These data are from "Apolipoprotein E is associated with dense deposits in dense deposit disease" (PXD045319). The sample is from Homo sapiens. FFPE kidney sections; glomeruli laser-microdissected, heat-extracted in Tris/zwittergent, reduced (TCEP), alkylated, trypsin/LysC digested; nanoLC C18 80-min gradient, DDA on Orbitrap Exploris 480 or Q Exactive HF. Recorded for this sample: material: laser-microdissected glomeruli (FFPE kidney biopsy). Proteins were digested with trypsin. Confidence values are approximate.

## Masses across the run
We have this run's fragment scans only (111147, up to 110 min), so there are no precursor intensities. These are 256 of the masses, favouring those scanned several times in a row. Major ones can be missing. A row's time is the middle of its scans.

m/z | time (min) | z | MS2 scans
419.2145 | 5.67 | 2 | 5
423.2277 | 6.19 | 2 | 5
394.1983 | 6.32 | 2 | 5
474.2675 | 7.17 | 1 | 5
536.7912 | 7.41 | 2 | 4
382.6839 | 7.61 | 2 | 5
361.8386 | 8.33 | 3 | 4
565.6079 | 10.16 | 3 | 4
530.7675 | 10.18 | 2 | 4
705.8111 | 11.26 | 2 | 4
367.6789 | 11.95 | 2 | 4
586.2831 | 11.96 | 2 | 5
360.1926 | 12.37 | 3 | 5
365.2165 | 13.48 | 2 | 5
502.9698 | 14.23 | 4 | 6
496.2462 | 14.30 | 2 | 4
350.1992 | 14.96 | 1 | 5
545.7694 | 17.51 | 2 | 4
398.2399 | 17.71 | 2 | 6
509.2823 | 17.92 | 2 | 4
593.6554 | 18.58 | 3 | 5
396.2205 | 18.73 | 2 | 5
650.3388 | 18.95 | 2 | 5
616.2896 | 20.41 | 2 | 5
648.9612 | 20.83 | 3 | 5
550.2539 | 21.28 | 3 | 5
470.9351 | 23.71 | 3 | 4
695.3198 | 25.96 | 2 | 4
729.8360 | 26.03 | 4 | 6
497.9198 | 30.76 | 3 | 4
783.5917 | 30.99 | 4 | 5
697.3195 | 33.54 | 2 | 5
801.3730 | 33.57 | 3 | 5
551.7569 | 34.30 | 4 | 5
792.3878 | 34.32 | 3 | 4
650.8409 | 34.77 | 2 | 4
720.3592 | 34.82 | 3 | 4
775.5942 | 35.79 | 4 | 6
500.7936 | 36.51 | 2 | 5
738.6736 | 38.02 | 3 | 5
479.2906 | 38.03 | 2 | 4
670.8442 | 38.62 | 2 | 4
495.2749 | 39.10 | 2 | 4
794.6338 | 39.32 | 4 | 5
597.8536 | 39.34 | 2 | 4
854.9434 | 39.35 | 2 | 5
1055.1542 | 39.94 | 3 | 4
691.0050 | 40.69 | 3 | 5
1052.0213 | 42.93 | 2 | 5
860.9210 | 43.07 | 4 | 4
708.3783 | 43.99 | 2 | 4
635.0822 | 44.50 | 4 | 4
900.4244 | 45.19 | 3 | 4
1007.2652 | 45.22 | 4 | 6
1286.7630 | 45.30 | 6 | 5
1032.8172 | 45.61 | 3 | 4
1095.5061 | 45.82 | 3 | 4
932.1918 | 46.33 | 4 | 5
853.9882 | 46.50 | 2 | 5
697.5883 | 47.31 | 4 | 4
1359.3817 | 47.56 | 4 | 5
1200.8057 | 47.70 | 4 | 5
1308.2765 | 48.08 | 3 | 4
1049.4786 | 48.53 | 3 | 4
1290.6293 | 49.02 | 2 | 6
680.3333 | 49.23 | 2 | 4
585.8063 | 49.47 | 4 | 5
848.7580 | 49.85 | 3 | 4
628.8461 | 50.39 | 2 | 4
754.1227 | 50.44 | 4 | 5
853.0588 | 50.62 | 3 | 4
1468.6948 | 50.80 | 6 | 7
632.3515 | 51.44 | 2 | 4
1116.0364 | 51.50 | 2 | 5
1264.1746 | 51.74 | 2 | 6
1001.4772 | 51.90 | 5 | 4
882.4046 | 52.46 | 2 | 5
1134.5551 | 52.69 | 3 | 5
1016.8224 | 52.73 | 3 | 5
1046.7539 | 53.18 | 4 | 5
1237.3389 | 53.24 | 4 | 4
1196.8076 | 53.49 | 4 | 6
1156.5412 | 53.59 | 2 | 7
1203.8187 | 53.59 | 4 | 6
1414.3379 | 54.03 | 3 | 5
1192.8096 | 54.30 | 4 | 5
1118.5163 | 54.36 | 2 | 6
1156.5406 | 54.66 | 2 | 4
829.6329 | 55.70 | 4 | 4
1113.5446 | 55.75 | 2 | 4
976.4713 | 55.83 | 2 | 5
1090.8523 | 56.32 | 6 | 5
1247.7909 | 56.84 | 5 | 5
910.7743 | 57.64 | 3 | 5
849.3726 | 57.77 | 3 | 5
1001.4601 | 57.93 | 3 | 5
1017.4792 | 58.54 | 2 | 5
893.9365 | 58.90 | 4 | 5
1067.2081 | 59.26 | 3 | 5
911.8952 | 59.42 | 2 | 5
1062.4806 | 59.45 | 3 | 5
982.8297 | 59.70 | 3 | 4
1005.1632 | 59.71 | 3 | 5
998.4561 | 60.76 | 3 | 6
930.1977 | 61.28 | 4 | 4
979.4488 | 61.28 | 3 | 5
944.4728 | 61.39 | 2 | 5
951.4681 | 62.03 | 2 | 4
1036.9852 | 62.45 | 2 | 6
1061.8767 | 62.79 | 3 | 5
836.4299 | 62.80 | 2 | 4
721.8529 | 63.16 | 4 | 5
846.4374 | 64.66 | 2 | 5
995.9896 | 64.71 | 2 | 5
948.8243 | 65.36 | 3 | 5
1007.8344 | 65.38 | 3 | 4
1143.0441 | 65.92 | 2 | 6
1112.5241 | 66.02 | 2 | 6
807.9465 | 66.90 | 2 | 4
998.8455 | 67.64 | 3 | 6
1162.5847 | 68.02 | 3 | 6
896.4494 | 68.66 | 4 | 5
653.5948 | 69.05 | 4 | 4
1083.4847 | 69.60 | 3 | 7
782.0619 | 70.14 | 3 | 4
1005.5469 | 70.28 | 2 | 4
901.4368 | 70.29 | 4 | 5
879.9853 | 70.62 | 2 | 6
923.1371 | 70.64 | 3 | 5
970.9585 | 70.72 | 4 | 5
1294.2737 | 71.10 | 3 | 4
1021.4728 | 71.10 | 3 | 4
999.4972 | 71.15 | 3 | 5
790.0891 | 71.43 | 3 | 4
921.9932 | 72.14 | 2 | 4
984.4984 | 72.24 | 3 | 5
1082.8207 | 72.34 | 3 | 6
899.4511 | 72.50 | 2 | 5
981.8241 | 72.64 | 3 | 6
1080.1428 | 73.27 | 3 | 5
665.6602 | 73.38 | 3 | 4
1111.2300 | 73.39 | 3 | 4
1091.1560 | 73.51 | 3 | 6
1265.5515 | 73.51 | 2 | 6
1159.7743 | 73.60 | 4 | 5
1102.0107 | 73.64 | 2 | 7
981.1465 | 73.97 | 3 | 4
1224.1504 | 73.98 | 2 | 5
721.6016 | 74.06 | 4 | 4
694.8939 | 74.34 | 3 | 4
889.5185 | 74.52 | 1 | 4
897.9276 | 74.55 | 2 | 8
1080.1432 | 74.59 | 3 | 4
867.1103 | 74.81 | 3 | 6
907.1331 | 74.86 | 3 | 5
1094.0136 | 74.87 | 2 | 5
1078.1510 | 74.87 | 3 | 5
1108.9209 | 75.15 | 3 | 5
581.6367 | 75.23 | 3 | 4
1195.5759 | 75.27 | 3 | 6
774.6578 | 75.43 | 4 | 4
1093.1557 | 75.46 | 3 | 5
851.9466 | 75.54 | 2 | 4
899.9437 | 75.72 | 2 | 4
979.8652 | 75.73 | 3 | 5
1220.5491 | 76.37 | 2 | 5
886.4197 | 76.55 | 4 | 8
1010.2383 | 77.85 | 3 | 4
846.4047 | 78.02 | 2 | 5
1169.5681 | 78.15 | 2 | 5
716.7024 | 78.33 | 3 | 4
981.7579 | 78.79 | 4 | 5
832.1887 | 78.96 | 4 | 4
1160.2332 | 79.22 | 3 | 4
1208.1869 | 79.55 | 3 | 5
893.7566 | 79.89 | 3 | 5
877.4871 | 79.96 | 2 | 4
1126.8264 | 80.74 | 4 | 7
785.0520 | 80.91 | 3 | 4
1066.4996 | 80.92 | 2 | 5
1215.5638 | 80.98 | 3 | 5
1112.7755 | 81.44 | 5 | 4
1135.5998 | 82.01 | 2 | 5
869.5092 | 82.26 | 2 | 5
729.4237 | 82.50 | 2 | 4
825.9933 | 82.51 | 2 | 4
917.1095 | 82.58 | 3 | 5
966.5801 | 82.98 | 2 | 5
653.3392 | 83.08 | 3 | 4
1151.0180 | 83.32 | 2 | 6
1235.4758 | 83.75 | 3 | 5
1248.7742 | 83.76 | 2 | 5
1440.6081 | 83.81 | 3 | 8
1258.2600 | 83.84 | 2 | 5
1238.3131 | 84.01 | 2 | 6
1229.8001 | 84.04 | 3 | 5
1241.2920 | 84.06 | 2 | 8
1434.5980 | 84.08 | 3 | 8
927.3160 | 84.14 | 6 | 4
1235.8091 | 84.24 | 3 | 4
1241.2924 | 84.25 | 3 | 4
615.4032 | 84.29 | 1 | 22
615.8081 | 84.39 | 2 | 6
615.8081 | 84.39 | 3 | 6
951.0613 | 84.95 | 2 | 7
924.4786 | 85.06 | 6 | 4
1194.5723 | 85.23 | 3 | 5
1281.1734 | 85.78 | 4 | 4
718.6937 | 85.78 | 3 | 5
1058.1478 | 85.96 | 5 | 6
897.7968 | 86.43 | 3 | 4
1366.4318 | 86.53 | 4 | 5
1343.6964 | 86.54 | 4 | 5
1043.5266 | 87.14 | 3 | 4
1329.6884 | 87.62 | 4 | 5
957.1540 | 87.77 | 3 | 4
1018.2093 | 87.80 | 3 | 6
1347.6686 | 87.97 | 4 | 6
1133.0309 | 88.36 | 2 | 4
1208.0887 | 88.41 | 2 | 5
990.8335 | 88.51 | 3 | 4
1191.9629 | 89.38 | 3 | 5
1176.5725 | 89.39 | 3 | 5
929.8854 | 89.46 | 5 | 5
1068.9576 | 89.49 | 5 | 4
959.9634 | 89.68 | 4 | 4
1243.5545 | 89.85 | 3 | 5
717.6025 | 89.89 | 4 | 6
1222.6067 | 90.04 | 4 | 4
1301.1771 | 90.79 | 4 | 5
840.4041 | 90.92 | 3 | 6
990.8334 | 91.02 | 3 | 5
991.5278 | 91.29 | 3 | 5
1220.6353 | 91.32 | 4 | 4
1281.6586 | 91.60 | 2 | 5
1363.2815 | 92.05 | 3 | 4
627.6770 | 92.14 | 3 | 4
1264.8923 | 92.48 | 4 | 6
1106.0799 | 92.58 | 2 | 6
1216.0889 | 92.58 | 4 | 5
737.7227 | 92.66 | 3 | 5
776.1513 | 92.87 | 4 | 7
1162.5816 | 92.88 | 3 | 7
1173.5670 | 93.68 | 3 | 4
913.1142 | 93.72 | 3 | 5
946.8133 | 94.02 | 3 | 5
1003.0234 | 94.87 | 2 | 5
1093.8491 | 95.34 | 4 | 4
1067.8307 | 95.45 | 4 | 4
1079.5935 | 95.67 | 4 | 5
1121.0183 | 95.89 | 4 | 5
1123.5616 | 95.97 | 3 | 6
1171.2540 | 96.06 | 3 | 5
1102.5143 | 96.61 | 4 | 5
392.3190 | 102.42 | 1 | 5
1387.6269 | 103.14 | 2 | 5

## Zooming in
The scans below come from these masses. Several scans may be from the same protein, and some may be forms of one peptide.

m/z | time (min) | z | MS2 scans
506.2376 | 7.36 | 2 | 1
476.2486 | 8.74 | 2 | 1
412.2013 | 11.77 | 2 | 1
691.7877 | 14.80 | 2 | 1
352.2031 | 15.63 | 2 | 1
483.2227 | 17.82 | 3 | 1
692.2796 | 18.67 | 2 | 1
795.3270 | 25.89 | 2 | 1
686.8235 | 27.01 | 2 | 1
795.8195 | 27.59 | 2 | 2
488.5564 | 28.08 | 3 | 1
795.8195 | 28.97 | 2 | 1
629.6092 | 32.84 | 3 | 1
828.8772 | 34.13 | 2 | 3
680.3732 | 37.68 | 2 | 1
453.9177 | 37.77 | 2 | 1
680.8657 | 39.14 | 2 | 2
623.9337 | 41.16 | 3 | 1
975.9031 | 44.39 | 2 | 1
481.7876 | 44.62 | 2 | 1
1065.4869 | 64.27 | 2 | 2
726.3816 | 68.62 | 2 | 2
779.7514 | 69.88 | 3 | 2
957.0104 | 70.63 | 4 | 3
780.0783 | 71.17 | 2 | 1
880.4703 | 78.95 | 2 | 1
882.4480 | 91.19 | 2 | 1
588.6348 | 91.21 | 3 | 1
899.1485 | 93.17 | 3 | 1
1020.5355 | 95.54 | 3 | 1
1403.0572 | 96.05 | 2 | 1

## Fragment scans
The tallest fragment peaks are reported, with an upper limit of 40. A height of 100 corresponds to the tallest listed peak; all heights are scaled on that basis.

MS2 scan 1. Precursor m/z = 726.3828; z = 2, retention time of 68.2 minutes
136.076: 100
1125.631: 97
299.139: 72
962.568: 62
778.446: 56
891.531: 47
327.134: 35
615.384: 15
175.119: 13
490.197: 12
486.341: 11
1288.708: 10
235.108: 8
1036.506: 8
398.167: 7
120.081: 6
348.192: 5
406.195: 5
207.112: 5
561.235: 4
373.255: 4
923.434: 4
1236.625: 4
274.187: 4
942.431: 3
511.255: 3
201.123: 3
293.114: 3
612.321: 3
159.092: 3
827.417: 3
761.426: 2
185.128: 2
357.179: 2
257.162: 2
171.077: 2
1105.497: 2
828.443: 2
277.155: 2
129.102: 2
Top hit: YYYALYELVVR
Confidence: 0.99
Not ruled out: none
From: Laminin subunit beta-2 (LAMB2, P55268)
Explained peaks: 175.12 [y1]; 274.19 [y2]; 373.26 [y3]; 486.34 [y4]; 615.38 [y5]; 778.45 [y6]; 891.53 [y7]; 962.57 [y8]; 1125.63 [y9]; 327.13 [b2]; 490.20 [b3]; 561.24 [b4]; 257.16 [y2-NH3]; 761.43 [y6-NH3]; 299.14 [a2]; 185.13 [int(AL)]; 207.11 [int(YA-CO)]; 235.11 [int(YA)]; 277.16 [int(LY)]; 293.11 [int(YE)]; 348.19 [int(YAL)]; 406.20 [int(LYE)]; 511.26 [int(YYAL)]; 136.08 [immonium Y]

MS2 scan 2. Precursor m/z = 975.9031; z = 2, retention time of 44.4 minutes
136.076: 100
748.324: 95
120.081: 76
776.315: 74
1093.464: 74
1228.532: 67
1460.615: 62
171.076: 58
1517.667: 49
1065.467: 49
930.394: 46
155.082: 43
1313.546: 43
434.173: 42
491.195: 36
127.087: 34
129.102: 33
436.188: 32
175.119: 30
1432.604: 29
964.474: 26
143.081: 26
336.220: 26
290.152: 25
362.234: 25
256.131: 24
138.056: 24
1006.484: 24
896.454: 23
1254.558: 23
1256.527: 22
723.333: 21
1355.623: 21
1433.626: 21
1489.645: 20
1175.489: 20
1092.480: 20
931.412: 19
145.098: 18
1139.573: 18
Top hit: RC(+57.02)DLC(+57.02)APGYYGFGPTGC(+57.02)
Confidence: 0.90
Not ruled out: none
From: Laminin subunit beta-2 (LAMB2, P55268)
Explained peaks: 434.17 [y4]; 491.20 [y5]; 1175.49 [y11]; 776.32 [b6]; 930.39 [b8]; 1093.46 [b9]; 1256.53 [b10]; 1313.55 [b11]; 1460.62 [b12]; 748.32 [a6]; 1065.47 [a9]; 1228.53 [a10]; 127.09 [int(PG-CO)]; 155.08 [int(PG)]; 256.13 [int(GPT)]; 120.08 [immonium F]; 136.08 [immonium Y]

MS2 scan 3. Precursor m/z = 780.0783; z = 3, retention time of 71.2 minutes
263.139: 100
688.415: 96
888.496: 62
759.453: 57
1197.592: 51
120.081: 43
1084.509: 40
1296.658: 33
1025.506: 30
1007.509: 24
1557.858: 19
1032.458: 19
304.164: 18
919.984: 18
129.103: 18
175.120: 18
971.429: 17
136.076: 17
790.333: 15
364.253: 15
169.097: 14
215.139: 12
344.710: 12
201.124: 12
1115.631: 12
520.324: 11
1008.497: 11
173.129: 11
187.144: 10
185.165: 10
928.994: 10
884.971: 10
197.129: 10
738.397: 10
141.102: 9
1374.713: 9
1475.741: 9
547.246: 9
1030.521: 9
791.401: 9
Top hit: ITYYHLSFPTNIQ(+0.98)APAVVFR
Confidence: 0.90
Not ruled out: none
From: Isoform C of Fibulin-1 (FBLN1, P23142-4)
Explained peaks: 175.12 [y1]; 520.32 [y4]; 688.42 [y6]; 344.71 [y6(2+)]; 759.45 [y7]; 888.50 [y8]; 1115.63 [y10]; 215.14 [b2]; 791.40 [b6]; 1025.51 [b8]; 197.13 [b2-H2O]; 1007.51 [b8-H2O]; 187.14 [a2]; 141.10 [int(AP-CO)]; 169.10 [int(AP)]; 173.13 [int(LS-CO)]; 201.12 [int(LS)]; 120.08 [immonium F]; 136.08 [immonium Y]

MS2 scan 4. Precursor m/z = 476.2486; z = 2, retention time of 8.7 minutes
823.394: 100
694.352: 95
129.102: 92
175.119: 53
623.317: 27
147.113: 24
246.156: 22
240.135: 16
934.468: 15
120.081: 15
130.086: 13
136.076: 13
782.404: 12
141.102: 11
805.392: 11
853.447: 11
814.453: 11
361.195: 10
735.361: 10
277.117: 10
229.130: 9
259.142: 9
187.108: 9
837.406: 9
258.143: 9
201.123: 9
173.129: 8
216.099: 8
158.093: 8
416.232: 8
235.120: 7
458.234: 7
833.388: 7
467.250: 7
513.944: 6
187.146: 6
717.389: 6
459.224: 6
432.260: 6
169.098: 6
Top hit: KEAFTEAR
Confidence: 0.99
Not ruled out: none
From: Integrin alpha-1 (ITGA1, P56199)
Explained peaks: 175.12 [y1]; 246.16 [y2]; 623.32 [y5]; 694.35 [y6]; 823.39 [y7]; 258.14 [b2]; 158.09 [y1-NH3]; 229.13 [y2-NH3]; 458.23 [y4-H2O]; 240.14 [b2-H2O]; 459.22 [b4-NH3]; 120.08 [immonium F]

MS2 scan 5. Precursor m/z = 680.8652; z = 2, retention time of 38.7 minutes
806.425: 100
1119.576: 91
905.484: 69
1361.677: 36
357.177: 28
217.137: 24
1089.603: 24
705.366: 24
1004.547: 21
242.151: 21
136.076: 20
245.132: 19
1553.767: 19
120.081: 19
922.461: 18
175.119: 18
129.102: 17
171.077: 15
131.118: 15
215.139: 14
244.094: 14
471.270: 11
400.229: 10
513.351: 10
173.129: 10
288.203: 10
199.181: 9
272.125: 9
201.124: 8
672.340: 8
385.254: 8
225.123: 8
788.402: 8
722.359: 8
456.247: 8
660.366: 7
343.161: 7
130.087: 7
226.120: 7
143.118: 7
Top hit: IQN(+0.98)VVTSFAPQR
Confidence: 0.99
Not ruled out: none
From: Laminin subunit beta-2 (LAMB2, P55268)
Explained peaks: 175.12 [y1]; 400.23 [y3]; 471.27 [y4]; 705.37 [y6]; 806.43 [y7]; 905.48 [y8]; 1004.55 [y9]; 1119.58 [y10]; 242.15 [b2]; 357.18 [b3]; 456.25 [b4]; 788.40 [y7-H2O]; 225.12 [b2-NH3]; 672.34 [parent-NH3(2+)]; 173.13 [int(VT-CO)]; 201.12 [int(VT)]; 226.12 [int(PQ)]; 244.09 [int(QN(+0.98))]; 343.16 [int(QN(+0.98)V)]; 120.08 [immonium F]

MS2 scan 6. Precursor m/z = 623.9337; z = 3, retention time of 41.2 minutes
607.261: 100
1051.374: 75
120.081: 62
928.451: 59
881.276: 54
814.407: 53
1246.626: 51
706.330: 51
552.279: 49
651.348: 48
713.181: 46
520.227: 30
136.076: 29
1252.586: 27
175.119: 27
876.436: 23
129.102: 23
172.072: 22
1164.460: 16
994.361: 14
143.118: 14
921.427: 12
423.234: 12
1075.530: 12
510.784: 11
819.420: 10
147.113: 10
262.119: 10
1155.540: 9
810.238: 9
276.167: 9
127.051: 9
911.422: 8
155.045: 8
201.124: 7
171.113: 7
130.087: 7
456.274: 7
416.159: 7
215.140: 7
Top hit: C(+39.99)DSHDDPALGLVSGQC(+57.02)R
Confidence: 0.70
Not ruled out: none of these (confidence 0.30)
From: Laminin subunit beta-2 (LAMB2, P55268), if the peptide is right
Explained peaks: 175.12 [y1]; 520.23 [y4]; 607.26 [y5]; 706.33 [y6]; 819.42 [y7]; 876.44 [y8]; 713.18 [b6]; 810.24 [b7]; 881.28 [b8]; 994.36 [b9]; 1051.37 [b10]; 1164.46 [b11]; 143.12 [int(LG-CO)]; 171.11 [int(LG)]

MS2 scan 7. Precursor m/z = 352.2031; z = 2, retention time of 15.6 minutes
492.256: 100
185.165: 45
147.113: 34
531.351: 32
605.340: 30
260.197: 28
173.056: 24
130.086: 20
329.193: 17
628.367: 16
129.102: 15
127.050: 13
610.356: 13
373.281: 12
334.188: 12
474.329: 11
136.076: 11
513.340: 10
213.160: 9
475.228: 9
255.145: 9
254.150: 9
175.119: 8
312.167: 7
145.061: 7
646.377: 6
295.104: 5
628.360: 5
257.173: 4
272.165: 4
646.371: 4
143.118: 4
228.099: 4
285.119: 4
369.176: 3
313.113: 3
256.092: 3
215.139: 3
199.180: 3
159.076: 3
Top hit: GN(+0.98)GTILK
Confidence: 0.99
Not ruled out: none
From: Nephronectin (NPNT, Q6UXI9)
Explained peaks: 147.11 [y1]; 260.20 [y2]; 373.28 [y3]; 474.33 [y4]; 531.35 [y5]; 646.38 [y6]; 173.06 [b2]; 129.10 [y1-H2O]; 130.09 [y1-NH3]; 513.34 [y5-H2O]; 257.17 [y5-H2O(2+)]; 628.37 [y6-H2O]; 313.11 [b4-H2O]; 145.06 [a2]

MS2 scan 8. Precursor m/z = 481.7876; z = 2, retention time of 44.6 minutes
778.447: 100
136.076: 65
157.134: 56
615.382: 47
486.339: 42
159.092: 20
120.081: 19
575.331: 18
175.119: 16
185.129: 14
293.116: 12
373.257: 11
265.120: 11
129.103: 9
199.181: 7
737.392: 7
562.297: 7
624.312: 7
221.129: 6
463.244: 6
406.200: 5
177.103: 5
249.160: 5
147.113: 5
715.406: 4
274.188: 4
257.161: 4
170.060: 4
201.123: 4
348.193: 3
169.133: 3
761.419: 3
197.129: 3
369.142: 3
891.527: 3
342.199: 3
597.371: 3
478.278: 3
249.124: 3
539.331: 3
Compared with scan 1, the neutral mass is about 489.19 Da lighter. Recurring here: that scan's y1, y2, y3, y4, y5, y6 and y7.
Top hit: ALYELVVR
Confidence: 0.99
Not ruled out: none
From: Laminin subunit beta-2 (LAMB2, P55268)
Explained peaks: 175.12 [y1]; 274.19 [y2]; 373.26 [y3]; 486.34 [y4]; 615.38 [y5]; 778.45 [y6]; 891.53 [y7]; 185.13 [b2]; 348.19 [b3]; 257.16 [y2-NH3]; 597.37 [y5-H2O]; 761.42 [y6-NH3]; 157.13 [a2]; 265.12 [int(YE-CO)]; 293.12 [int(YE)]; 406.20 [int(LYE)]; 136.08 [immonium Y]

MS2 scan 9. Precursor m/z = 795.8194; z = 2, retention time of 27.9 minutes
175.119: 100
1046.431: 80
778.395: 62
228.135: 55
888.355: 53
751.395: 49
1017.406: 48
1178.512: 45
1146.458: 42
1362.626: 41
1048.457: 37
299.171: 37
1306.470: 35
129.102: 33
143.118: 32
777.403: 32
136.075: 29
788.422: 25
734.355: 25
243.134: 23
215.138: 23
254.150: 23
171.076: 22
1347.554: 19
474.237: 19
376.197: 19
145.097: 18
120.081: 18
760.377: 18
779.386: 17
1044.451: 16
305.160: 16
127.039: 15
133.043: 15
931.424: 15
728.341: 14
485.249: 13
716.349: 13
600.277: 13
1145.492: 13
Top hit: GLNC(+57.02)EQ(+0.98)C(+57.02)QDFYR
Confidence: 0.99
Not ruled out: none
From: Laminin subunit beta-2 (LAMB2, P55268)
Explained peaks: 175.12 [y1]; 485.25 [y3]; 600.28 [y4]; 728.34 [y5]; 888.36 [y6]; 1017.41 [y7]; 1146.46 [y8]; 1306.47 [y9]; 143.12 [a2]; 120.08 [immonium F]; 133.04 [immonium C(cam)]; 136.08 [immonium Y]

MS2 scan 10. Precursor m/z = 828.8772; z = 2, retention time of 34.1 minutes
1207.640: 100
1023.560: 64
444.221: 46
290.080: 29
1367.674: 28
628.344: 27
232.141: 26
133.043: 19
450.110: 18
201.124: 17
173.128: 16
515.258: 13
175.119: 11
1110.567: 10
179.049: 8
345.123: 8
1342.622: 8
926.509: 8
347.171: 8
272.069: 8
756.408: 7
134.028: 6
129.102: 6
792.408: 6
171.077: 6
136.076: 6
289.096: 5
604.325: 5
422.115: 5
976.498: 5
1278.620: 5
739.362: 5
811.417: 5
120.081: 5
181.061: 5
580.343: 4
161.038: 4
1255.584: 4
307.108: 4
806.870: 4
Top hit: C(+57.02)Q(+0.98)C(+57.02)PSPGLQLAPDGR
Confidence: 0.99
Not ruled out: none
From: Nephronectin (NPNT, Q6UXI9)
Explained peaks: 175.12 [y1]; 232.14 [y2]; 347.17 [y3]; 444.22 [y4]; 515.26 [y5]; 628.34 [y6]; 756.41 [y7]; 926.51 [y9]; 1023.56 [y10]; 1207.64 [y12]; 604.33 [y12(2+)]; 1367.67 [y13]; 290.08 [b2]; 450.11 [b3]; 272.07 [b2-H2O]; 133.04 [a1]; 422.12 [a3]; 345.12 [int(C(+57.02)PS)]; 580.34 [int(PGLQLA)]

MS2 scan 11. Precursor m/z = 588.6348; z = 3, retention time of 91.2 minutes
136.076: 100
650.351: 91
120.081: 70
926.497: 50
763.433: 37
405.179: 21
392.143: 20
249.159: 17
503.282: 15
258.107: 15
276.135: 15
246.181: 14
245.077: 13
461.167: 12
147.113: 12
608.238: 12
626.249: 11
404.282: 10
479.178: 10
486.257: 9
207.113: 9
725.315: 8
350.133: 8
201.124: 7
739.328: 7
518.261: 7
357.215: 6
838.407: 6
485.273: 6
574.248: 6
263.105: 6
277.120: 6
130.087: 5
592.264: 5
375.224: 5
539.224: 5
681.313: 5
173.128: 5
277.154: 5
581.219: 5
Top hit: ISFDEFVYIFQEVK
Confidence: 0.99
Not ruled out: none
From: Plastin-3 (PLS3, P13797)
Explained peaks: 147.11 [y1]; 246.18 [y2]; 375.22 [y3]; 503.28 [y4]; 650.35 [y5]; 763.43 [y6]; 926.50 [y7]; 201.12 [b2]; 592.26 [b5]; 739.33 [b6]; 838.41 [b7]; 130.09 [y1-NH3]; 357.22 [y3-H2O]; 485.27 [y4-H2O]; 486.26 [y4-NH3]; 574.25 [b5-H2O]; 173.13 [a2]; 245.08 [int(DE)]; 249.16 [int(YI-CO)]; 258.11 [int(QE)]; 263.11 [int(FD)]; 276.14 [int(FQ)]; 277.12 [int(EF)]; 277.15 [int(YI)]; 350.13 [int(SFD)]; 392.14 [int(FDE)]; 405.18 [int(FQE)]; 479.18 [int(SFDE)]; 518.26 [int(IFQE)]; 120.08 [immonium F]; 136.08 [immonium Y]

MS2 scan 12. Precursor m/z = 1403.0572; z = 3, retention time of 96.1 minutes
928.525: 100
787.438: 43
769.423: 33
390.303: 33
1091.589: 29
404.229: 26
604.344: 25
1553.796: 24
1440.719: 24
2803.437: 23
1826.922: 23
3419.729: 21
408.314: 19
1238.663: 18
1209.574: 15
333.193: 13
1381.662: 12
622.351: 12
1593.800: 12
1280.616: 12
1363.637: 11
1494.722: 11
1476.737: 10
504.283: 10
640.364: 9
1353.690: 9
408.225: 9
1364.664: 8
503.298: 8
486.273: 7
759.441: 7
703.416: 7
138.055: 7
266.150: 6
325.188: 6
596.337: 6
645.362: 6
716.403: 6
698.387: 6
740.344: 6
Top hit: AAPSVTLFPPSSEELQ(+0.98)AN(+0.98)KATLVC(+57.02)LISDFYPGAVKVAWK
Confidence: 0.25
Not ruled out: AAPSVTLFPPSSEELQAN(+0.98)KATLVC(+57.02)LISDFYPGAVKVAWK via the M+1 peak (confidence 0.15); none of these (confidence 0.60)
From: Immunoglobulin lambda constant 6 (IGLC6, P0CF74), if the peptide is right
Explained peaks for the first candidate: 333.19 [y2]; 404.23 [y3]; 503.30 [y4]; 640.36 [b7]; 787.44 [b8]; 486.27 [y4-NH3]; 408.23 [b5-H2O]; 622.35 [b7-H2O]; 769.42 [b8-H2O]; 759.44 [a8]; 325.19 [int(PGAV)]; 645.36 [int(PSVTLF)]

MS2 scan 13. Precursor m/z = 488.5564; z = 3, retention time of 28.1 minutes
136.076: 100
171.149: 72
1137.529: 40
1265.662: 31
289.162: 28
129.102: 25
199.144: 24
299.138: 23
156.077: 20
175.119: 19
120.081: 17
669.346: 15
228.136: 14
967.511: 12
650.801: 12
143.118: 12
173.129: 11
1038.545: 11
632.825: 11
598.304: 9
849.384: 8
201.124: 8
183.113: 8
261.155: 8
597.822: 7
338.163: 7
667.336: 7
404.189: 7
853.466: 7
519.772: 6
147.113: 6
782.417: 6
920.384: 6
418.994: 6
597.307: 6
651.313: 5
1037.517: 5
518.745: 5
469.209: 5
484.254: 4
Top hit: YYTVFDRDN(+0.98)NR
Confidence: 0.90
Not ruled out: YYTVFDRDNN(+0.98)R (confidence 0.05)
From: Cathepsin D (CTSD, P07339)
Explained peaks for the first candidate: 175.12 [y1]; 289.16 [y2]; 404.19 [y3]; 338.16 [y5(2+)]; 469.21 [y7(2+)]; 518.75 [y8(2+)]; 1137.53 [y9]; 650.80 [y10(2+)]; 920.38 [y7-NH3]; 299.14 [a2]; 173.13 [int(TV-CO)]; 183.11 [int(TV-H2O)]; 201.12 [int(TV)]; 120.08 [immonium F]; 136.08 [immonium Y]

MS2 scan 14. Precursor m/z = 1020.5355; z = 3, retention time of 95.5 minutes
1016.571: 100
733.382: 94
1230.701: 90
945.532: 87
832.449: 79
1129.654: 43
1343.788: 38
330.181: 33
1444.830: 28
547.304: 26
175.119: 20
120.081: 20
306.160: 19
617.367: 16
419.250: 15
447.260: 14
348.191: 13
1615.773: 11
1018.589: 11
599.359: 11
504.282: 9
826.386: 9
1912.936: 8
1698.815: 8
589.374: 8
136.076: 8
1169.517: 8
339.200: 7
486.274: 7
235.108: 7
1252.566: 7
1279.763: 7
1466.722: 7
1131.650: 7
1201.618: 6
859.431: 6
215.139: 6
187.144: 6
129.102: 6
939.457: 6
Top hit: FSLVGIGGQDLNDGNQTLTLALVWQLMR
Confidence: 0.99
Not ruled out: none
From: Plastin-3 (PLS3, P13797)
Explained peaks: 175.12 [y1]; 306.16 [y2]; 547.30 [y4]; 733.38 [y5]; 832.45 [y6]; 945.53 [y7]; 1016.57 [y8]; 1129.65 [y9]; 1230.70 [y10]; 1343.79 [y11]; 1444.83 [y12]; 235.11 [b2]; 348.19 [b3]; 447.26 [b4]; 504.28 [b5]; 617.37 [b6]; 1201.62 [b12]; 1615.77 [b16]; 330.18 [b3-H2O]; 486.27 [b5-H2O]; 599.36 [b6-H2O]; 1698.82 [b17-H2O]; 1912.94 [b19-H2O]; 589.37 [a6]; 187.14 [int(TL-CO)]; 215.14 [int(TL)]; 120.08 [immonium F]

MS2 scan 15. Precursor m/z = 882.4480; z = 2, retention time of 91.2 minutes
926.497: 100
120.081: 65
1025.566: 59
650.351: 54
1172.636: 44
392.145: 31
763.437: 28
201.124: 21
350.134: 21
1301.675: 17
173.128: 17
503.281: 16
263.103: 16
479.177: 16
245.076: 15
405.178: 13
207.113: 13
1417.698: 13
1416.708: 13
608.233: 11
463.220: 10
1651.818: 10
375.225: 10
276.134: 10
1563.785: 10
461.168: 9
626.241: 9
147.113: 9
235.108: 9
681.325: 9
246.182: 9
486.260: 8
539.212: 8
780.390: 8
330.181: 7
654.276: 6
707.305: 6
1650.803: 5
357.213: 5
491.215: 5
The same neutral mass as scan 11, in a different charge state and at about the same time. Shared peaks include that scan's b2, y1, y2, y3, y4, y5, y6 and y7.
Top hit: ISFDEFVYIFQEVK
Confidence: 0.99
Not ruled out: none
From: Plastin-3 (PLS3, P13797)
Explained peaks: 147.11 [y1]; 246.18 [y2]; 375.23 [y3]; 503.28 [y4]; 650.35 [y5]; 763.44 [y6]; 926.50 [y7]; 1025.57 [y8]; 1172.64 [y9]; 1301.68 [y10]; 1416.71 [y11]; 1563.79 [y12]; 1650.80 [y13]; 201.12 [b2]; 463.22 [b4]; 357.21 [y3-H2O]; 486.26 [y4-NH3]; 330.18 [b3-H2O]; 173.13 [a2]; 207.11 [int(SF-CO)]; 235.11 [int(SF)]; 245.08 [int(DE)]; 263.10 [int(FD)]; 276.13 [int(FQ)]; 350.13 [int(SFD)]; 392.15 [int(FDE)]; 405.18 [int(FQE)]; 479.18 [int(SFDE)]; 491.22 [int(DEFV)]; 539.21 [int(FDEF)]; 120.08 [immonium F]; 1651.82 [y13 iso1]

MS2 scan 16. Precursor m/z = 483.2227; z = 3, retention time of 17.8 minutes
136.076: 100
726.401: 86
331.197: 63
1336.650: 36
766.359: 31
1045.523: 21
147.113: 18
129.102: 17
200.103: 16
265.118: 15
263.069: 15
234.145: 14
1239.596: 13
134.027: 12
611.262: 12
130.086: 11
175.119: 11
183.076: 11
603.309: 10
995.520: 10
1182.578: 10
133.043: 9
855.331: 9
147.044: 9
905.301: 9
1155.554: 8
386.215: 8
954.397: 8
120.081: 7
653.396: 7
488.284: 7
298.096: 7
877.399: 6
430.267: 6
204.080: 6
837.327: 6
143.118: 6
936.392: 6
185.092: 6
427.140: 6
Top hit: YQ(+0.98)C(+57.02)HEEGLVPSK
Confidence: 0.98
Not ruled out: none
From: Laminin subunit beta-2 (LAMB2, P55268)
Explained peaks: 147.11 [y1]; 234.15 [y2]; 331.20 [y3]; 430.27 [y4]; 995.52 [y9]; 1155.55 [y10]; 905.30 [b7]; 129.10 [y1-H2O]; 130.09 [y1-NH3]; 265.12 [a2]; 427.14 [int(Q(+0.98)C(+57.02)H)]; 133.04 [immonium C(cam)]; 136.08 [immonium Y]

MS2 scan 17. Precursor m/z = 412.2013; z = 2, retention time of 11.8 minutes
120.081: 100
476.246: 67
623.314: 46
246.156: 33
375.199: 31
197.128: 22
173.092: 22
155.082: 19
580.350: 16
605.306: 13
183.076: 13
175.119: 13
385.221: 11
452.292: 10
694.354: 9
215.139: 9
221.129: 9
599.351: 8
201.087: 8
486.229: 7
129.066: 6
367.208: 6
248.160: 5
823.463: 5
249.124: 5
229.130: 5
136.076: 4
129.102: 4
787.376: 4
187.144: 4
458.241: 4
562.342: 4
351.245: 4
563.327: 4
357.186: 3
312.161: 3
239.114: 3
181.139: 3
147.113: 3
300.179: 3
Against scan 4, this peptide measures about 128.09 Da lighter. Shared peaks include that scan's y1, y2, y5 and y6.
Top hit: EAFTEAR
Confidence: 0.99
Not ruled out: none
From: Integrin alpha-1 (ITGA1, P56199)
Explained peaks: 175.12 [y1]; 246.16 [y2]; 375.20 [y3]; 476.25 [y4]; 623.31 [y5]; 312.16 [y5(2+)]; 694.35 [y6]; 201.09 [b2]; 229.13 [y2-NH3]; 357.19 [y3-H2O]; 458.24 [y4-H2O]; 605.31 [y5-H2O]; 183.08 [b2-H2O]; 173.09 [a2]; 221.13 [int(FT-CO)]; 249.12 [int(FT)]; 120.08 [immonium F]

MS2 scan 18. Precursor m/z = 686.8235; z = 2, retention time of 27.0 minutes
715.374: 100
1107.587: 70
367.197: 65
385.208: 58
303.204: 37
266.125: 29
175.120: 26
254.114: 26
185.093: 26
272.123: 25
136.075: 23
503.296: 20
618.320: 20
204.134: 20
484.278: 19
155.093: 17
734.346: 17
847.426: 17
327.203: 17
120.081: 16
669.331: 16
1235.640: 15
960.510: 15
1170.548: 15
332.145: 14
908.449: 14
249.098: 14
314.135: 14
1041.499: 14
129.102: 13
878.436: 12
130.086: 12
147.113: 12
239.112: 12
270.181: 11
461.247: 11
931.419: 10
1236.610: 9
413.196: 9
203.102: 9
Top hit: TTEYYPN(+0.98)GGLTR
Confidence: 0.99
Not ruled out: none
From: Apolipoprotein(a) (LPA, P08519)
Explained peaks: 175.12 [y1]; 503.30 [y5]; 618.32 [y6]; 715.37 [y7]; 878.44 [y8]; 1041.50 [y9]; 1170.55 [y10]; 203.10 [b2]; 332.15 [b3]; 185.09 [b2-H2O]; 314.14 [b3-H2O]; 136.08 [immonium Y]

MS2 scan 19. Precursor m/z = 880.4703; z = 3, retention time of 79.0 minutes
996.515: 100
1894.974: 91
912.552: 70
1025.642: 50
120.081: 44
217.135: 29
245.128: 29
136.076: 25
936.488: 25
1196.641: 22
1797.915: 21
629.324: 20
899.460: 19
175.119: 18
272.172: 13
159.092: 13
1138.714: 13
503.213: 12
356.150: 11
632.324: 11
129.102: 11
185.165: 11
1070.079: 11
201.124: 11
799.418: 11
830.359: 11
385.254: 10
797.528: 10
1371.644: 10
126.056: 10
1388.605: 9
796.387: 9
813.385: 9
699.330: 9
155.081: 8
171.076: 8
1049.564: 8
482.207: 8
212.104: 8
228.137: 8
Top hit: TGGSAQ(+0.98)PETPYSGPGLLIDSLVLLPR
Confidence: 0.85
Not ruled out: none of these (confidence 0.15)
From: Laminin subunit beta-2 (LAMB2, P55268)
Explained peaks: 175.12 [y1]; 272.17 [y2]; 385.25 [y3]; 797.53 [y7]; 912.55 [y8]; 1025.64 [y9]; 1138.71 [y10]; 503.21 [b6]; 830.36 [b9]; 1388.61 [b15]; 356.15 [b5-H2O]; 212.10 [int(GPG)]; 136.08 [immonium Y]

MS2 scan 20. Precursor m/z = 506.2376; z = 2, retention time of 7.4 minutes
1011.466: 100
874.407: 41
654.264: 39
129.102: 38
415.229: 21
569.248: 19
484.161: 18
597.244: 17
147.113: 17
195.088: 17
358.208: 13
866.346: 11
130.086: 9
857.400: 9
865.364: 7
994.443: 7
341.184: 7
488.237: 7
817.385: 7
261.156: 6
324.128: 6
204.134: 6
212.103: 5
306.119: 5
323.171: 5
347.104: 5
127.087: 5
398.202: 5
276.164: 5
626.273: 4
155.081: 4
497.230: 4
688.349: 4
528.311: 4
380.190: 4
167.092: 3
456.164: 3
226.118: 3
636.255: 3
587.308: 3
Top hit: HGEC(+57.02)IGPNK
Confidence: 0.99
Not ruled out: none
From: Nephronectin (NPNT, Q6UXI9)
Explained peaks: 147.11 [y1]; 261.16 [y2]; 358.21 [y3]; 415.23 [y4]; 528.31 [y5]; 688.35 [y6]; 817.39 [y7]; 874.41 [y8]; 195.09 [b2]; 324.13 [b3]; 484.16 [b4]; 597.24 [b5]; 654.26 [b6]; 865.36 [b8]; 129.10 [y1-H2O]; 130.09 [y1-NH3]; 341.18 [y3-NH3]; 398.20 [y4-NH3]; 306.12 [b3-H2O]; 636.26 [b6-H2O]; 167.09 [a2]; 456.16 [a4]; 569.25 [a5]; 626.27 [a6]; 497.23 [parent-H2O(2+)]; 1011.47 [parent]; 127.09 [int(GP-CO)]; 155.08 [int(GP)]; 212.10 [int(PN)]; 347.10 [int(GEC(+57.02))]

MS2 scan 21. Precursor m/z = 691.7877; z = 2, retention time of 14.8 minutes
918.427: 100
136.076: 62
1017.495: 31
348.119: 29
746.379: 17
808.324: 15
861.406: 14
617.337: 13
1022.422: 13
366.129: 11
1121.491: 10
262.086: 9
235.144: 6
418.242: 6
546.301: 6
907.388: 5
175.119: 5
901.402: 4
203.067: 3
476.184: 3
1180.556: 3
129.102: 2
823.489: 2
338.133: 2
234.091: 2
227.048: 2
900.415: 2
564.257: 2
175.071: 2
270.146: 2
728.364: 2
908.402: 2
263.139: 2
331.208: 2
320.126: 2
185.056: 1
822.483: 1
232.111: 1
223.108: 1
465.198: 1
Top hit: TC(+57.02)VDVDEC(+57.02)ATGR
Confidence: 0.99
Not ruled out: none
From: Nephronectin (NPNT, Q6UXI9)
Explained peaks: 175.12 [y1]; 564.26 [y5]; 808.32 [y7]; 907.39 [y8]; 1022.42 [y9]; 1121.49 [y10]; 262.09 [b2]; 476.18 [b4]; 234.09 [a2]

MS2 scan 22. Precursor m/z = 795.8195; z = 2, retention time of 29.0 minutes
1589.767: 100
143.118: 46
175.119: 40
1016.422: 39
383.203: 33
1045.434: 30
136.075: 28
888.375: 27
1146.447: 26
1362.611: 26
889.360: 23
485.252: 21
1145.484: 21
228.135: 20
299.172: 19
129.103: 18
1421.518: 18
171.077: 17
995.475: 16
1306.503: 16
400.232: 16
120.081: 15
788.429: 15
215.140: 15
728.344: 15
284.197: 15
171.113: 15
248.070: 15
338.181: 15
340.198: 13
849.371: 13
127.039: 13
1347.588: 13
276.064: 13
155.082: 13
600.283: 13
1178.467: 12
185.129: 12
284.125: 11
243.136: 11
Top hit: GLN(+0.98)C(+57.02)EQC(+57.02)QDFYR
Confidence: 0.35
Not ruled out: none of these (confidence 0.65)
From: Laminin subunit beta-2 (LAMB2, P55268), if the peptide is right
Explained peaks: 175.12 [y1]; 338.18 [y2]; 485.25 [y3]; 600.28 [y4]; 728.34 [y5]; 888.38 [y6]; 1016.42 [y7]; 1145.48 [y8]; 171.11 [b2]; 143.12 [a2]; 120.08 [immonium F]; 136.08 [immonium Y]

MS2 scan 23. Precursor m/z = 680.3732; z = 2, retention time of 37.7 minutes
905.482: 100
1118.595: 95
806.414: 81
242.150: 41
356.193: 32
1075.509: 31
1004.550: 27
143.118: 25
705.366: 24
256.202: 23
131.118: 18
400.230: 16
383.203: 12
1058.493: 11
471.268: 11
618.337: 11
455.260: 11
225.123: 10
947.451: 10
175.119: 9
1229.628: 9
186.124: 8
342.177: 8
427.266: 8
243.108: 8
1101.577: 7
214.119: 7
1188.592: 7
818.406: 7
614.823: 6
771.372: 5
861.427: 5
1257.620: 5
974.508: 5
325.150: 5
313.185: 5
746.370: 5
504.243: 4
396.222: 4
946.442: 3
Compared with scan 5, this peptide measures about 0.98 Da lighter. The peaks in common include that scan's b2, y1, y3, y4, y6, y7, y8 and y9. Moved by the same mass: scan 5's b3 to 356.19, b4 to 455.26, y10 to 1118.60.
Top hit: IQNVVTSFAPQR
Confidence: 0.99
Not ruled out: none
From: Laminin subunit beta-2 (LAMB2, P55268)
Explained peaks: 175.12 [y1]; 400.23 [y3]; 471.27 [y4]; 618.34 [y5]; 705.37 [y6]; 806.41 [y7]; 905.48 [y8]; 1004.55 [y9]; 1118.60 [y10]; 242.15 [b2]; 356.19 [b3]; 455.26 [b4]; 383.20 [y3-NH3]; 1101.58 [y10-NH3]; 1229.63 [y11-NH3]; 614.82 [y11-H2O(2+)]; 225.12 [b2-NH3]; 427.27 [a4]; 186.12 [int(NV-CO)]; 214.12 [int(NV)]; 243.11 [int(QN)]; 313.19 [int(NVV)]; 342.18 [int(QNV)]

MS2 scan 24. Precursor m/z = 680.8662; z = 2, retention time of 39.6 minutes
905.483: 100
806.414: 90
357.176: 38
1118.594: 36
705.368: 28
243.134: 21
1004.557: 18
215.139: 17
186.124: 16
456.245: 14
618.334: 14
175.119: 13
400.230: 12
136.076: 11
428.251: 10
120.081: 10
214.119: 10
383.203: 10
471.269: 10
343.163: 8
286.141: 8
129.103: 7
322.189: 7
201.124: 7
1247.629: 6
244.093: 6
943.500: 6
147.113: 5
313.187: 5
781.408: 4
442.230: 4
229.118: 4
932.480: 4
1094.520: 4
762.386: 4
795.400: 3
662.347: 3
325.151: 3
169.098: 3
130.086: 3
The same precursor as scan 5. A modification may sit on another residue here, which would move the fragments between the two sites. Shared peaks include scan 5's b4, y1, y3, y4, y6, y7, y8 and y9.
Top hit: IQ(+0.98)NVVTSFAPQR
Confidence: 0.99
Not ruled out: none
From: Laminin subunit beta-2 (LAMB2, P55268)
Explained peaks: 175.12 [y1]; 400.23 [y3]; 471.27 [y4]; 618.33 [y5]; 705.37 [y6]; 806.41 [y7]; 905.48 [y8]; 1004.56 [y9]; 1118.59 [y10]; 1247.63 [y11]; 243.13 [b2]; 357.18 [b3]; 456.25 [b4]; 383.20 [y3-NH3]; 215.14 [a2]; 428.25 [a4]; 169.10 [int(AP)]; 186.12 [int(NV-CO)]; 201.12 [int(VT)]; 214.12 [int(NV)]; 244.09 [int(Q(+0.98)N)]; 313.19 [int(NVV)]; 343.16 [int(Q(+0.98)NV)]; 442.23 [int(Q(+0.98)NVV)]; 120.08 [immonium F]

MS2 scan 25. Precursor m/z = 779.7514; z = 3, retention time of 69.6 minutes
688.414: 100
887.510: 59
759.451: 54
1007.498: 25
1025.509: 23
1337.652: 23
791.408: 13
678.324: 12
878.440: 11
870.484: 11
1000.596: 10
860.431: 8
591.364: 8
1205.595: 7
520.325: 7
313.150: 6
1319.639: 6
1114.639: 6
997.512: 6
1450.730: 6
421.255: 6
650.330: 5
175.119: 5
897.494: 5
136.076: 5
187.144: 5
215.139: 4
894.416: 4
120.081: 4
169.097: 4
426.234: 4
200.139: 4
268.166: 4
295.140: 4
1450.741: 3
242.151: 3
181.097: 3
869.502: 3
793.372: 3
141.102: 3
Relative to scan 3, the neutral mass is about 0.98 Da lighter. Recurring here: that scan's b2, b6, b8, y1, y4, y6 and y7. Shifted by that mass: that scan's y8 to 887.51, y10 to 1114.64.
Top hit: ITYYHLSFPTNIQAPAVVFR
Confidence: 0.99
Not ruled out: none
From: Isoform C of Fibulin-1 (FBLN1, P23142-4)
Explained peaks: 175.12 [y1]; 421.26 [y3]; 520.33 [y4]; 591.36 [y5]; 688.41 [y6]; 759.45 [y7]; 887.51 [y8]; 1000.60 [y9]; 1114.64 [y10]; 215.14 [b2]; 678.32 [b5]; 791.41 [b6]; 878.44 [b7]; 1025.51 [b8]; 1337.65 [b11]; 1450.74 [b12]; 870.48 [y8-NH3]; 860.43 [b7-H2O]; 1007.50 [b8-H2O]; 1205.60 [b10-H2O]; 1319.64 [b11-H2O]; 187.14 [a2]; 650.33 [a5]; 997.51 [a8]; 141.10 [int(AP-CO)]; 169.10 [int(AP)]; 242.15 [int(IQ)]; 268.17 [int(PAV)]; 295.14 [int(PTN-H2O)]; 313.15 [int(PTN)]; 426.23 [int(PTNI)]; 120.08 [immonium F]; 136.08 [immonium Y]

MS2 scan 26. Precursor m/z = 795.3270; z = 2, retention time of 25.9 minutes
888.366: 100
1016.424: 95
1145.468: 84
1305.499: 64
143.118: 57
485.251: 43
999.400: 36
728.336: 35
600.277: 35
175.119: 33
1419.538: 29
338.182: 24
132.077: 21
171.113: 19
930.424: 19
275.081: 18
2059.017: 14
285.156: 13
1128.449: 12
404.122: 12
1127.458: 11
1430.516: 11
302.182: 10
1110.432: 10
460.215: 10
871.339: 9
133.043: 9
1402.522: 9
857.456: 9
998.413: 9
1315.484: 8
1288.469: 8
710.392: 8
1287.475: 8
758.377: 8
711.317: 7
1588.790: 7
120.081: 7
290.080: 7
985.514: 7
Compared with scan 9, the neutral mass is about 0.98 Da lighter. Recurring here: that scan's y1, y3, y4, y5 and y6. Moved by the same mass: scan 9's y7 to 1016.42, y8 to 1145.47, y9 to 1305.50.
Top hit: GLNC(+57.02)EQC(+57.02)QDFYR
Confidence: 0.99
Not ruled out: none
From: Laminin subunit beta-2 (LAMB2, P55268)
Explained peaks: 175.12 [y1]; 338.18 [y2]; 485.25 [y3]; 600.28 [y4]; 728.34 [y5]; 888.37 [y6]; 1016.42 [y7]; 1145.47 [y8]; 1305.50 [y9]; 1419.54 [y10]; 171.11 [b2]; 285.16 [b3]; 711.32 [y5-NH3]; 871.34 [y6-NH3]; 998.41 [y7-H2O]; 999.40 [y7-NH3]; 1127.46 [y8-H2O]; 1128.45 [y8-NH3]; 1288.47 [y9-NH3]; 1402.52 [y10-NH3]; 143.12 [a2]; 275.08 [int(NC(+57.02))]; 290.08 [int(C(+57.02)E)]; 404.12 [int(NC(+57.02)E)]; 120.08 [immonium F]; 133.04 [immonium C(cam)]

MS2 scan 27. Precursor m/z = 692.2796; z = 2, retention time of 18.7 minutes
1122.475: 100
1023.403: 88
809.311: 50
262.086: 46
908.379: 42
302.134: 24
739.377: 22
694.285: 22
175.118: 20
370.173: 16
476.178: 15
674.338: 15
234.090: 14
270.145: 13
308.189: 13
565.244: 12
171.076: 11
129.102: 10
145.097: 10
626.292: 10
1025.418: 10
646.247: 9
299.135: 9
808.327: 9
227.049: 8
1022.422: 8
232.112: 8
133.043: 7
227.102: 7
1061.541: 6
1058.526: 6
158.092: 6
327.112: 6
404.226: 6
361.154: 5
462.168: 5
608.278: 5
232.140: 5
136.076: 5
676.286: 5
Top hit: no peptide assigned

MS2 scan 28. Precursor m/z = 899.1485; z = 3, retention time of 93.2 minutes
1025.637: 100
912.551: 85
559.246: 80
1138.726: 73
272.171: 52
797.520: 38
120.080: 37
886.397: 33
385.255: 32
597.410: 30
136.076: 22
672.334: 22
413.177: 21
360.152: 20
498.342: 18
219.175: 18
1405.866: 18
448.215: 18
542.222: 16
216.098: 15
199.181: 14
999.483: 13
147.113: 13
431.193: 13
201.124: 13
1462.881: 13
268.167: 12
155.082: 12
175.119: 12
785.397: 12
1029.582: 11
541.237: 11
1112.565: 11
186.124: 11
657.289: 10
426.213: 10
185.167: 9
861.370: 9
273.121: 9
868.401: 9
Against scan 19, the neutral mass is about 56.03 Da heavier. The peaks in common include scan 19's y1, y2, y3, y7, y8, y9 and y10. Shifted by that mass: scan 19's b6 to 559.25, b9 to 886.40.
Top hit: (+57.02)-TGGSAQPETPYSGPGLLIDSLVLLPR
Confidence: 0.70
Not ruled out: none of these (confidence 0.30)
From: Laminin subunit beta-2 (LAMB2, P55268), if the peptide is right
Explained peaks: 175.12 [y1]; 272.17 [y2]; 385.26 [y3]; 498.34 [y4]; 597.41 [y5]; 797.52 [y7]; 912.55 [y8]; 1025.64 [y9]; 1138.73 [y10]; 1405.87 [y13]; 1462.88 [y14]; 216.10 [b2]; 273.12 [b3]; 360.15 [b4]; 431.19 [b5]; 559.25 [b6]; 886.40 [b9]; 413.18 [b5-H2O]; 541.24 [b6-H2O]; 542.22 [b6-NH3]; 155.08 [int(GP)]; 201.12 [int(SL)]; 268.17 [int(PGL)]; 136.08 [immonium Y]

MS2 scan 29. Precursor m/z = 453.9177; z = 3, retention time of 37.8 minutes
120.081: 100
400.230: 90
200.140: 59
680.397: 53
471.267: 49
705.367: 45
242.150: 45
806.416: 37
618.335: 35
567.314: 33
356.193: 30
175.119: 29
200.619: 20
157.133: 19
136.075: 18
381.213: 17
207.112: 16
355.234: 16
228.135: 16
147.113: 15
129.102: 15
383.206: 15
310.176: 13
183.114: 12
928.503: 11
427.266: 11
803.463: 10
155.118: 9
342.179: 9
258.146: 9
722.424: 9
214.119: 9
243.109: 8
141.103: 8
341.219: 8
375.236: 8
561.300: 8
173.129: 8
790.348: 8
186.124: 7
Same neutral mass as scan 23, in a different charge state and at about the same time. Recurring here: that scan's b2, b3, y1, y3, y4, y5, y6 and y7.
Top hit: IQNVVTSFAPQR
Confidence: 0.99
Not ruled out: none
From: Laminin subunit beta-2 (LAMB2, P55268)
Explained peaks: 175.12 [y1]; 400.23 [y3]; 200.62 [y3(2+)]; 471.27 [y4]; 618.34 [y5]; 705.37 [y6]; 806.42 [y7]; 242.15 [b2]; 356.19 [b3]; 383.21 [y3-NH3]; 186.12 [int(NV-CO)]; 214.12 [int(NV)]; 243.11 [int(QN)]; 342.18 [int(QNV)]; 120.08 [immonium F]

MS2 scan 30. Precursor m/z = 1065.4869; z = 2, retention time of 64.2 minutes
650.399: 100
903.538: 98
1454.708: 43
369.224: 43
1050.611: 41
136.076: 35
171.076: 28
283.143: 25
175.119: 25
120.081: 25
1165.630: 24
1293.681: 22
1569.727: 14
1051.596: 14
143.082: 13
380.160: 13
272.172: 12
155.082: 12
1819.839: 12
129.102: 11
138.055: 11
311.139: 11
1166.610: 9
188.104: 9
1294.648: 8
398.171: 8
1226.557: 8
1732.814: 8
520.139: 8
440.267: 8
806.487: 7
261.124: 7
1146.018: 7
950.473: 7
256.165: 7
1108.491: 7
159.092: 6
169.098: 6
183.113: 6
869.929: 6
Top hit: no peptide assigned

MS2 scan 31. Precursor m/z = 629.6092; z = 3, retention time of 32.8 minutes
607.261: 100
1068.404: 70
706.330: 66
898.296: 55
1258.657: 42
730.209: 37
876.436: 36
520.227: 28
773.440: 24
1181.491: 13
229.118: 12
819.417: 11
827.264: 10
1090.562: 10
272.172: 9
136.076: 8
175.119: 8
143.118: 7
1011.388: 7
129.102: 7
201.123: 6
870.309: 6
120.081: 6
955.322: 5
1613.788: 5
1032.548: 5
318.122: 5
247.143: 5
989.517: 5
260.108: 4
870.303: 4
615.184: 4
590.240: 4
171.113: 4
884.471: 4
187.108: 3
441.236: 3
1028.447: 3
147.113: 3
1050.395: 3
Top hit: C(+57.02)DSHDDPALGLVSGQC(+57.02)R
Confidence: 0.99
Not ruled out: none
From: Laminin subunit beta-2 (LAMB2, P55268)
Explained peaks: 175.12 [y1]; 520.23 [y4]; 607.26 [y5]; 706.33 [y6]; 819.42 [y7]; 876.44 [y8]; 989.52 [y9]; 615.18 [b5]; 730.21 [b6]; 827.26 [b7]; 898.30 [b8]; 1011.39 [b9]; 1068.40 [b10]; 1181.49 [b11]; 318.12 [y2-NH3]; 590.24 [y5-NH3]; 1050.40 [b10-H2O]; 870.30 [a8]; 143.12 [int(LG-CO)]; 171.11 [int(LG)]; 187.11 [int(VS)]

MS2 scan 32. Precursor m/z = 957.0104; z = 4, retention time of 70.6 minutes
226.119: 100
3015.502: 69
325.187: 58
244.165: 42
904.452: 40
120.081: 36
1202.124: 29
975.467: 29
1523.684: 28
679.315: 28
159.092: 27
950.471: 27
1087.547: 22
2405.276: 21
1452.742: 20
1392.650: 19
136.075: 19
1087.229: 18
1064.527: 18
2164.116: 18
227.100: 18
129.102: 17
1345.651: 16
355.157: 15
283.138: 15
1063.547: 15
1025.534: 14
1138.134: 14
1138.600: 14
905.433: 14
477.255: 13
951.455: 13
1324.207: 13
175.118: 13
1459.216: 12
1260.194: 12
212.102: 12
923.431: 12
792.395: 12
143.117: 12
Top hit: LEPQ(+0.98)VPEQWAELELIVQRPGPVPAHSLC(+57.02)GHLVPK
Confidence: 0.20
Not ruled out: LEPQVPEQ(+0.98)WAELELIVQRPGPVPAHSLC(+57.02)GHLVPK (confidence 0.15); LEPQVPEQWAELELIVQ(+0.98)RPGPVPAHSLC(+57.02)GHLVPK (confidence 0.05); none of these (confidence 0.60)
From: Laminin subunit beta-2 (LAMB2, P55268), if the peptide is right
Explained peaks for the first candidate: 244.17 [y2]; 1138.13 [y21(2+)]; 129.10 [y1-H2O]; 904.45 [b8-H2O]; 905.43 [b8-NH3]; 159.09 [immonium W]

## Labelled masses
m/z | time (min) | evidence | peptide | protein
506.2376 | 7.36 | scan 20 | HGEC(+57.02)IGPNK | NPNT
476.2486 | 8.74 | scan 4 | KEAFTEAR | ITGA1
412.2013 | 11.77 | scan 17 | EAFTEAR | ITGA1
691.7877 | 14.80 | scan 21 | TC(+57.02)VDVDEC(+57.02)ATGR | NPNT
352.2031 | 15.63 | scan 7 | GN(+0.98)GTILK | NPNT
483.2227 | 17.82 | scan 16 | YQ(+0.98)C(+57.02)HEEGLVPSK | LAMB2
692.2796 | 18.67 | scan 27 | unassigned | -
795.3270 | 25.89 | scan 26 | GLNC(+57.02)EQC(+57.02)QDFYR | LAMB2
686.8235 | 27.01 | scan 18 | TTEYYPN(+0.98)GGLTR | LPA
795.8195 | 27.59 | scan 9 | GLNC(+57.02)EQ(+0.98)C(+57.02)QDFYR | LAMB2
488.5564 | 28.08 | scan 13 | YYTVFDRDN(+0.98)NR (site uncertain) | CTSD
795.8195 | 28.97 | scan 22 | GLN(+0.98)C(+57.02)EQC(+57.02)QDFYR (only a guess) | LAMB2, if the peptide is right
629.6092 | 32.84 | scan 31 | C(+57.02)DSHDDPALGLVSGQC(+57.02)R | LAMB2
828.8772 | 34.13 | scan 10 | C(+57.02)Q(+0.98)C(+57.02)PSPGLQLAPDGR | NPNT
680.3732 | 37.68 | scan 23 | IQNVVTSFAPQR | LAMB2
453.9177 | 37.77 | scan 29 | IQNVVTSFAPQR | LAMB2
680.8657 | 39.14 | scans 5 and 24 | IQN(+0.98)VVTSFAPQR | LAMB2
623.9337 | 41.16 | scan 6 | C(+39.99)DSHDDPALGLVSGQC(+57.02)R (uncertain) | LAMB2, if the peptide is right
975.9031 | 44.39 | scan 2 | RC(+57.02)DLC(+57.02)APGYYGFGPTGC(+57.02) | LAMB2
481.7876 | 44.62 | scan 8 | ALYELVVR | LAMB2
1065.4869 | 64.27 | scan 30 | unassigned | -
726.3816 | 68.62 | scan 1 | YYYALYELVVR | LAMB2
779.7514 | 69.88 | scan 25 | ITYYHLSFPTNIQAPAVVFR | FBLN1
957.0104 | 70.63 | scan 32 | LEPQ(+0.98)VPEQWAELELIVQRPGPVPAHSLC(+57.02)GHLVPK (only a guess) | LAMB2, if the peptide is right
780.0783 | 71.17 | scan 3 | ITYYHLSFPTNIQ(+0.98)APAVVFR | FBLN1
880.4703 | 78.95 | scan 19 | TGGSAQ(+0.98)PETPYSGPGLLIDSLVLLPR | LAMB2
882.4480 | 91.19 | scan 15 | ISFDEFVYIFQEVK | PLS3
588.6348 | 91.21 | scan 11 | ISFDEFVYIFQEVK | PLS3
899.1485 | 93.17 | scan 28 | (+57.02)-TGGSAQPETPYSGPGLLIDSLVLLPR (uncertain) | LAMB2, if the peptide is right
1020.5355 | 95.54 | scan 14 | FSLVGIGGQDLNDGNQTLTLALVWQLMR | PLS3
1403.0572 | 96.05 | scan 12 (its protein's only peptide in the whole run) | AAPSVTLFPPSSEELQ(+0.98)AN(+0.98)KATLVC(+57.02)LISDFYPGAVKVAWK (only a guess) | IGLC6, if the peptide is right (rests on one peptide)

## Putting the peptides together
- Scans 1, 2, 5, 8, 9, 16, 19, 23, 24, 26, 29 and 31: 8 peptides of Laminin subunit beta-2 (LAMB2, P55268). These scans cover residues 108-119, 270-280, 318-329, 423-439, 698-723, 747-758 and 812-828 of its 1798 residues. Scans 6, 22, 28 and 32 may belong here too.
- Scans 4 and 17: 2 peptides of Integrin alpha-1 (ITGA1, P56199). These scans cover residues 259-266 of its 1179 residues.
- Scans 7, 10, 20 and 21: 4 peptides of Nephronectin (NPNT, Q6UXI9). These scans cover residues 66-74, 151-177 and 272-278 of its 565 residues.
- Scans 11, 14 and 15: 2 peptides of Plastin-3 (PLS3, P13797). These scans cover residues 72-85 and 476-503 of its 630 residues.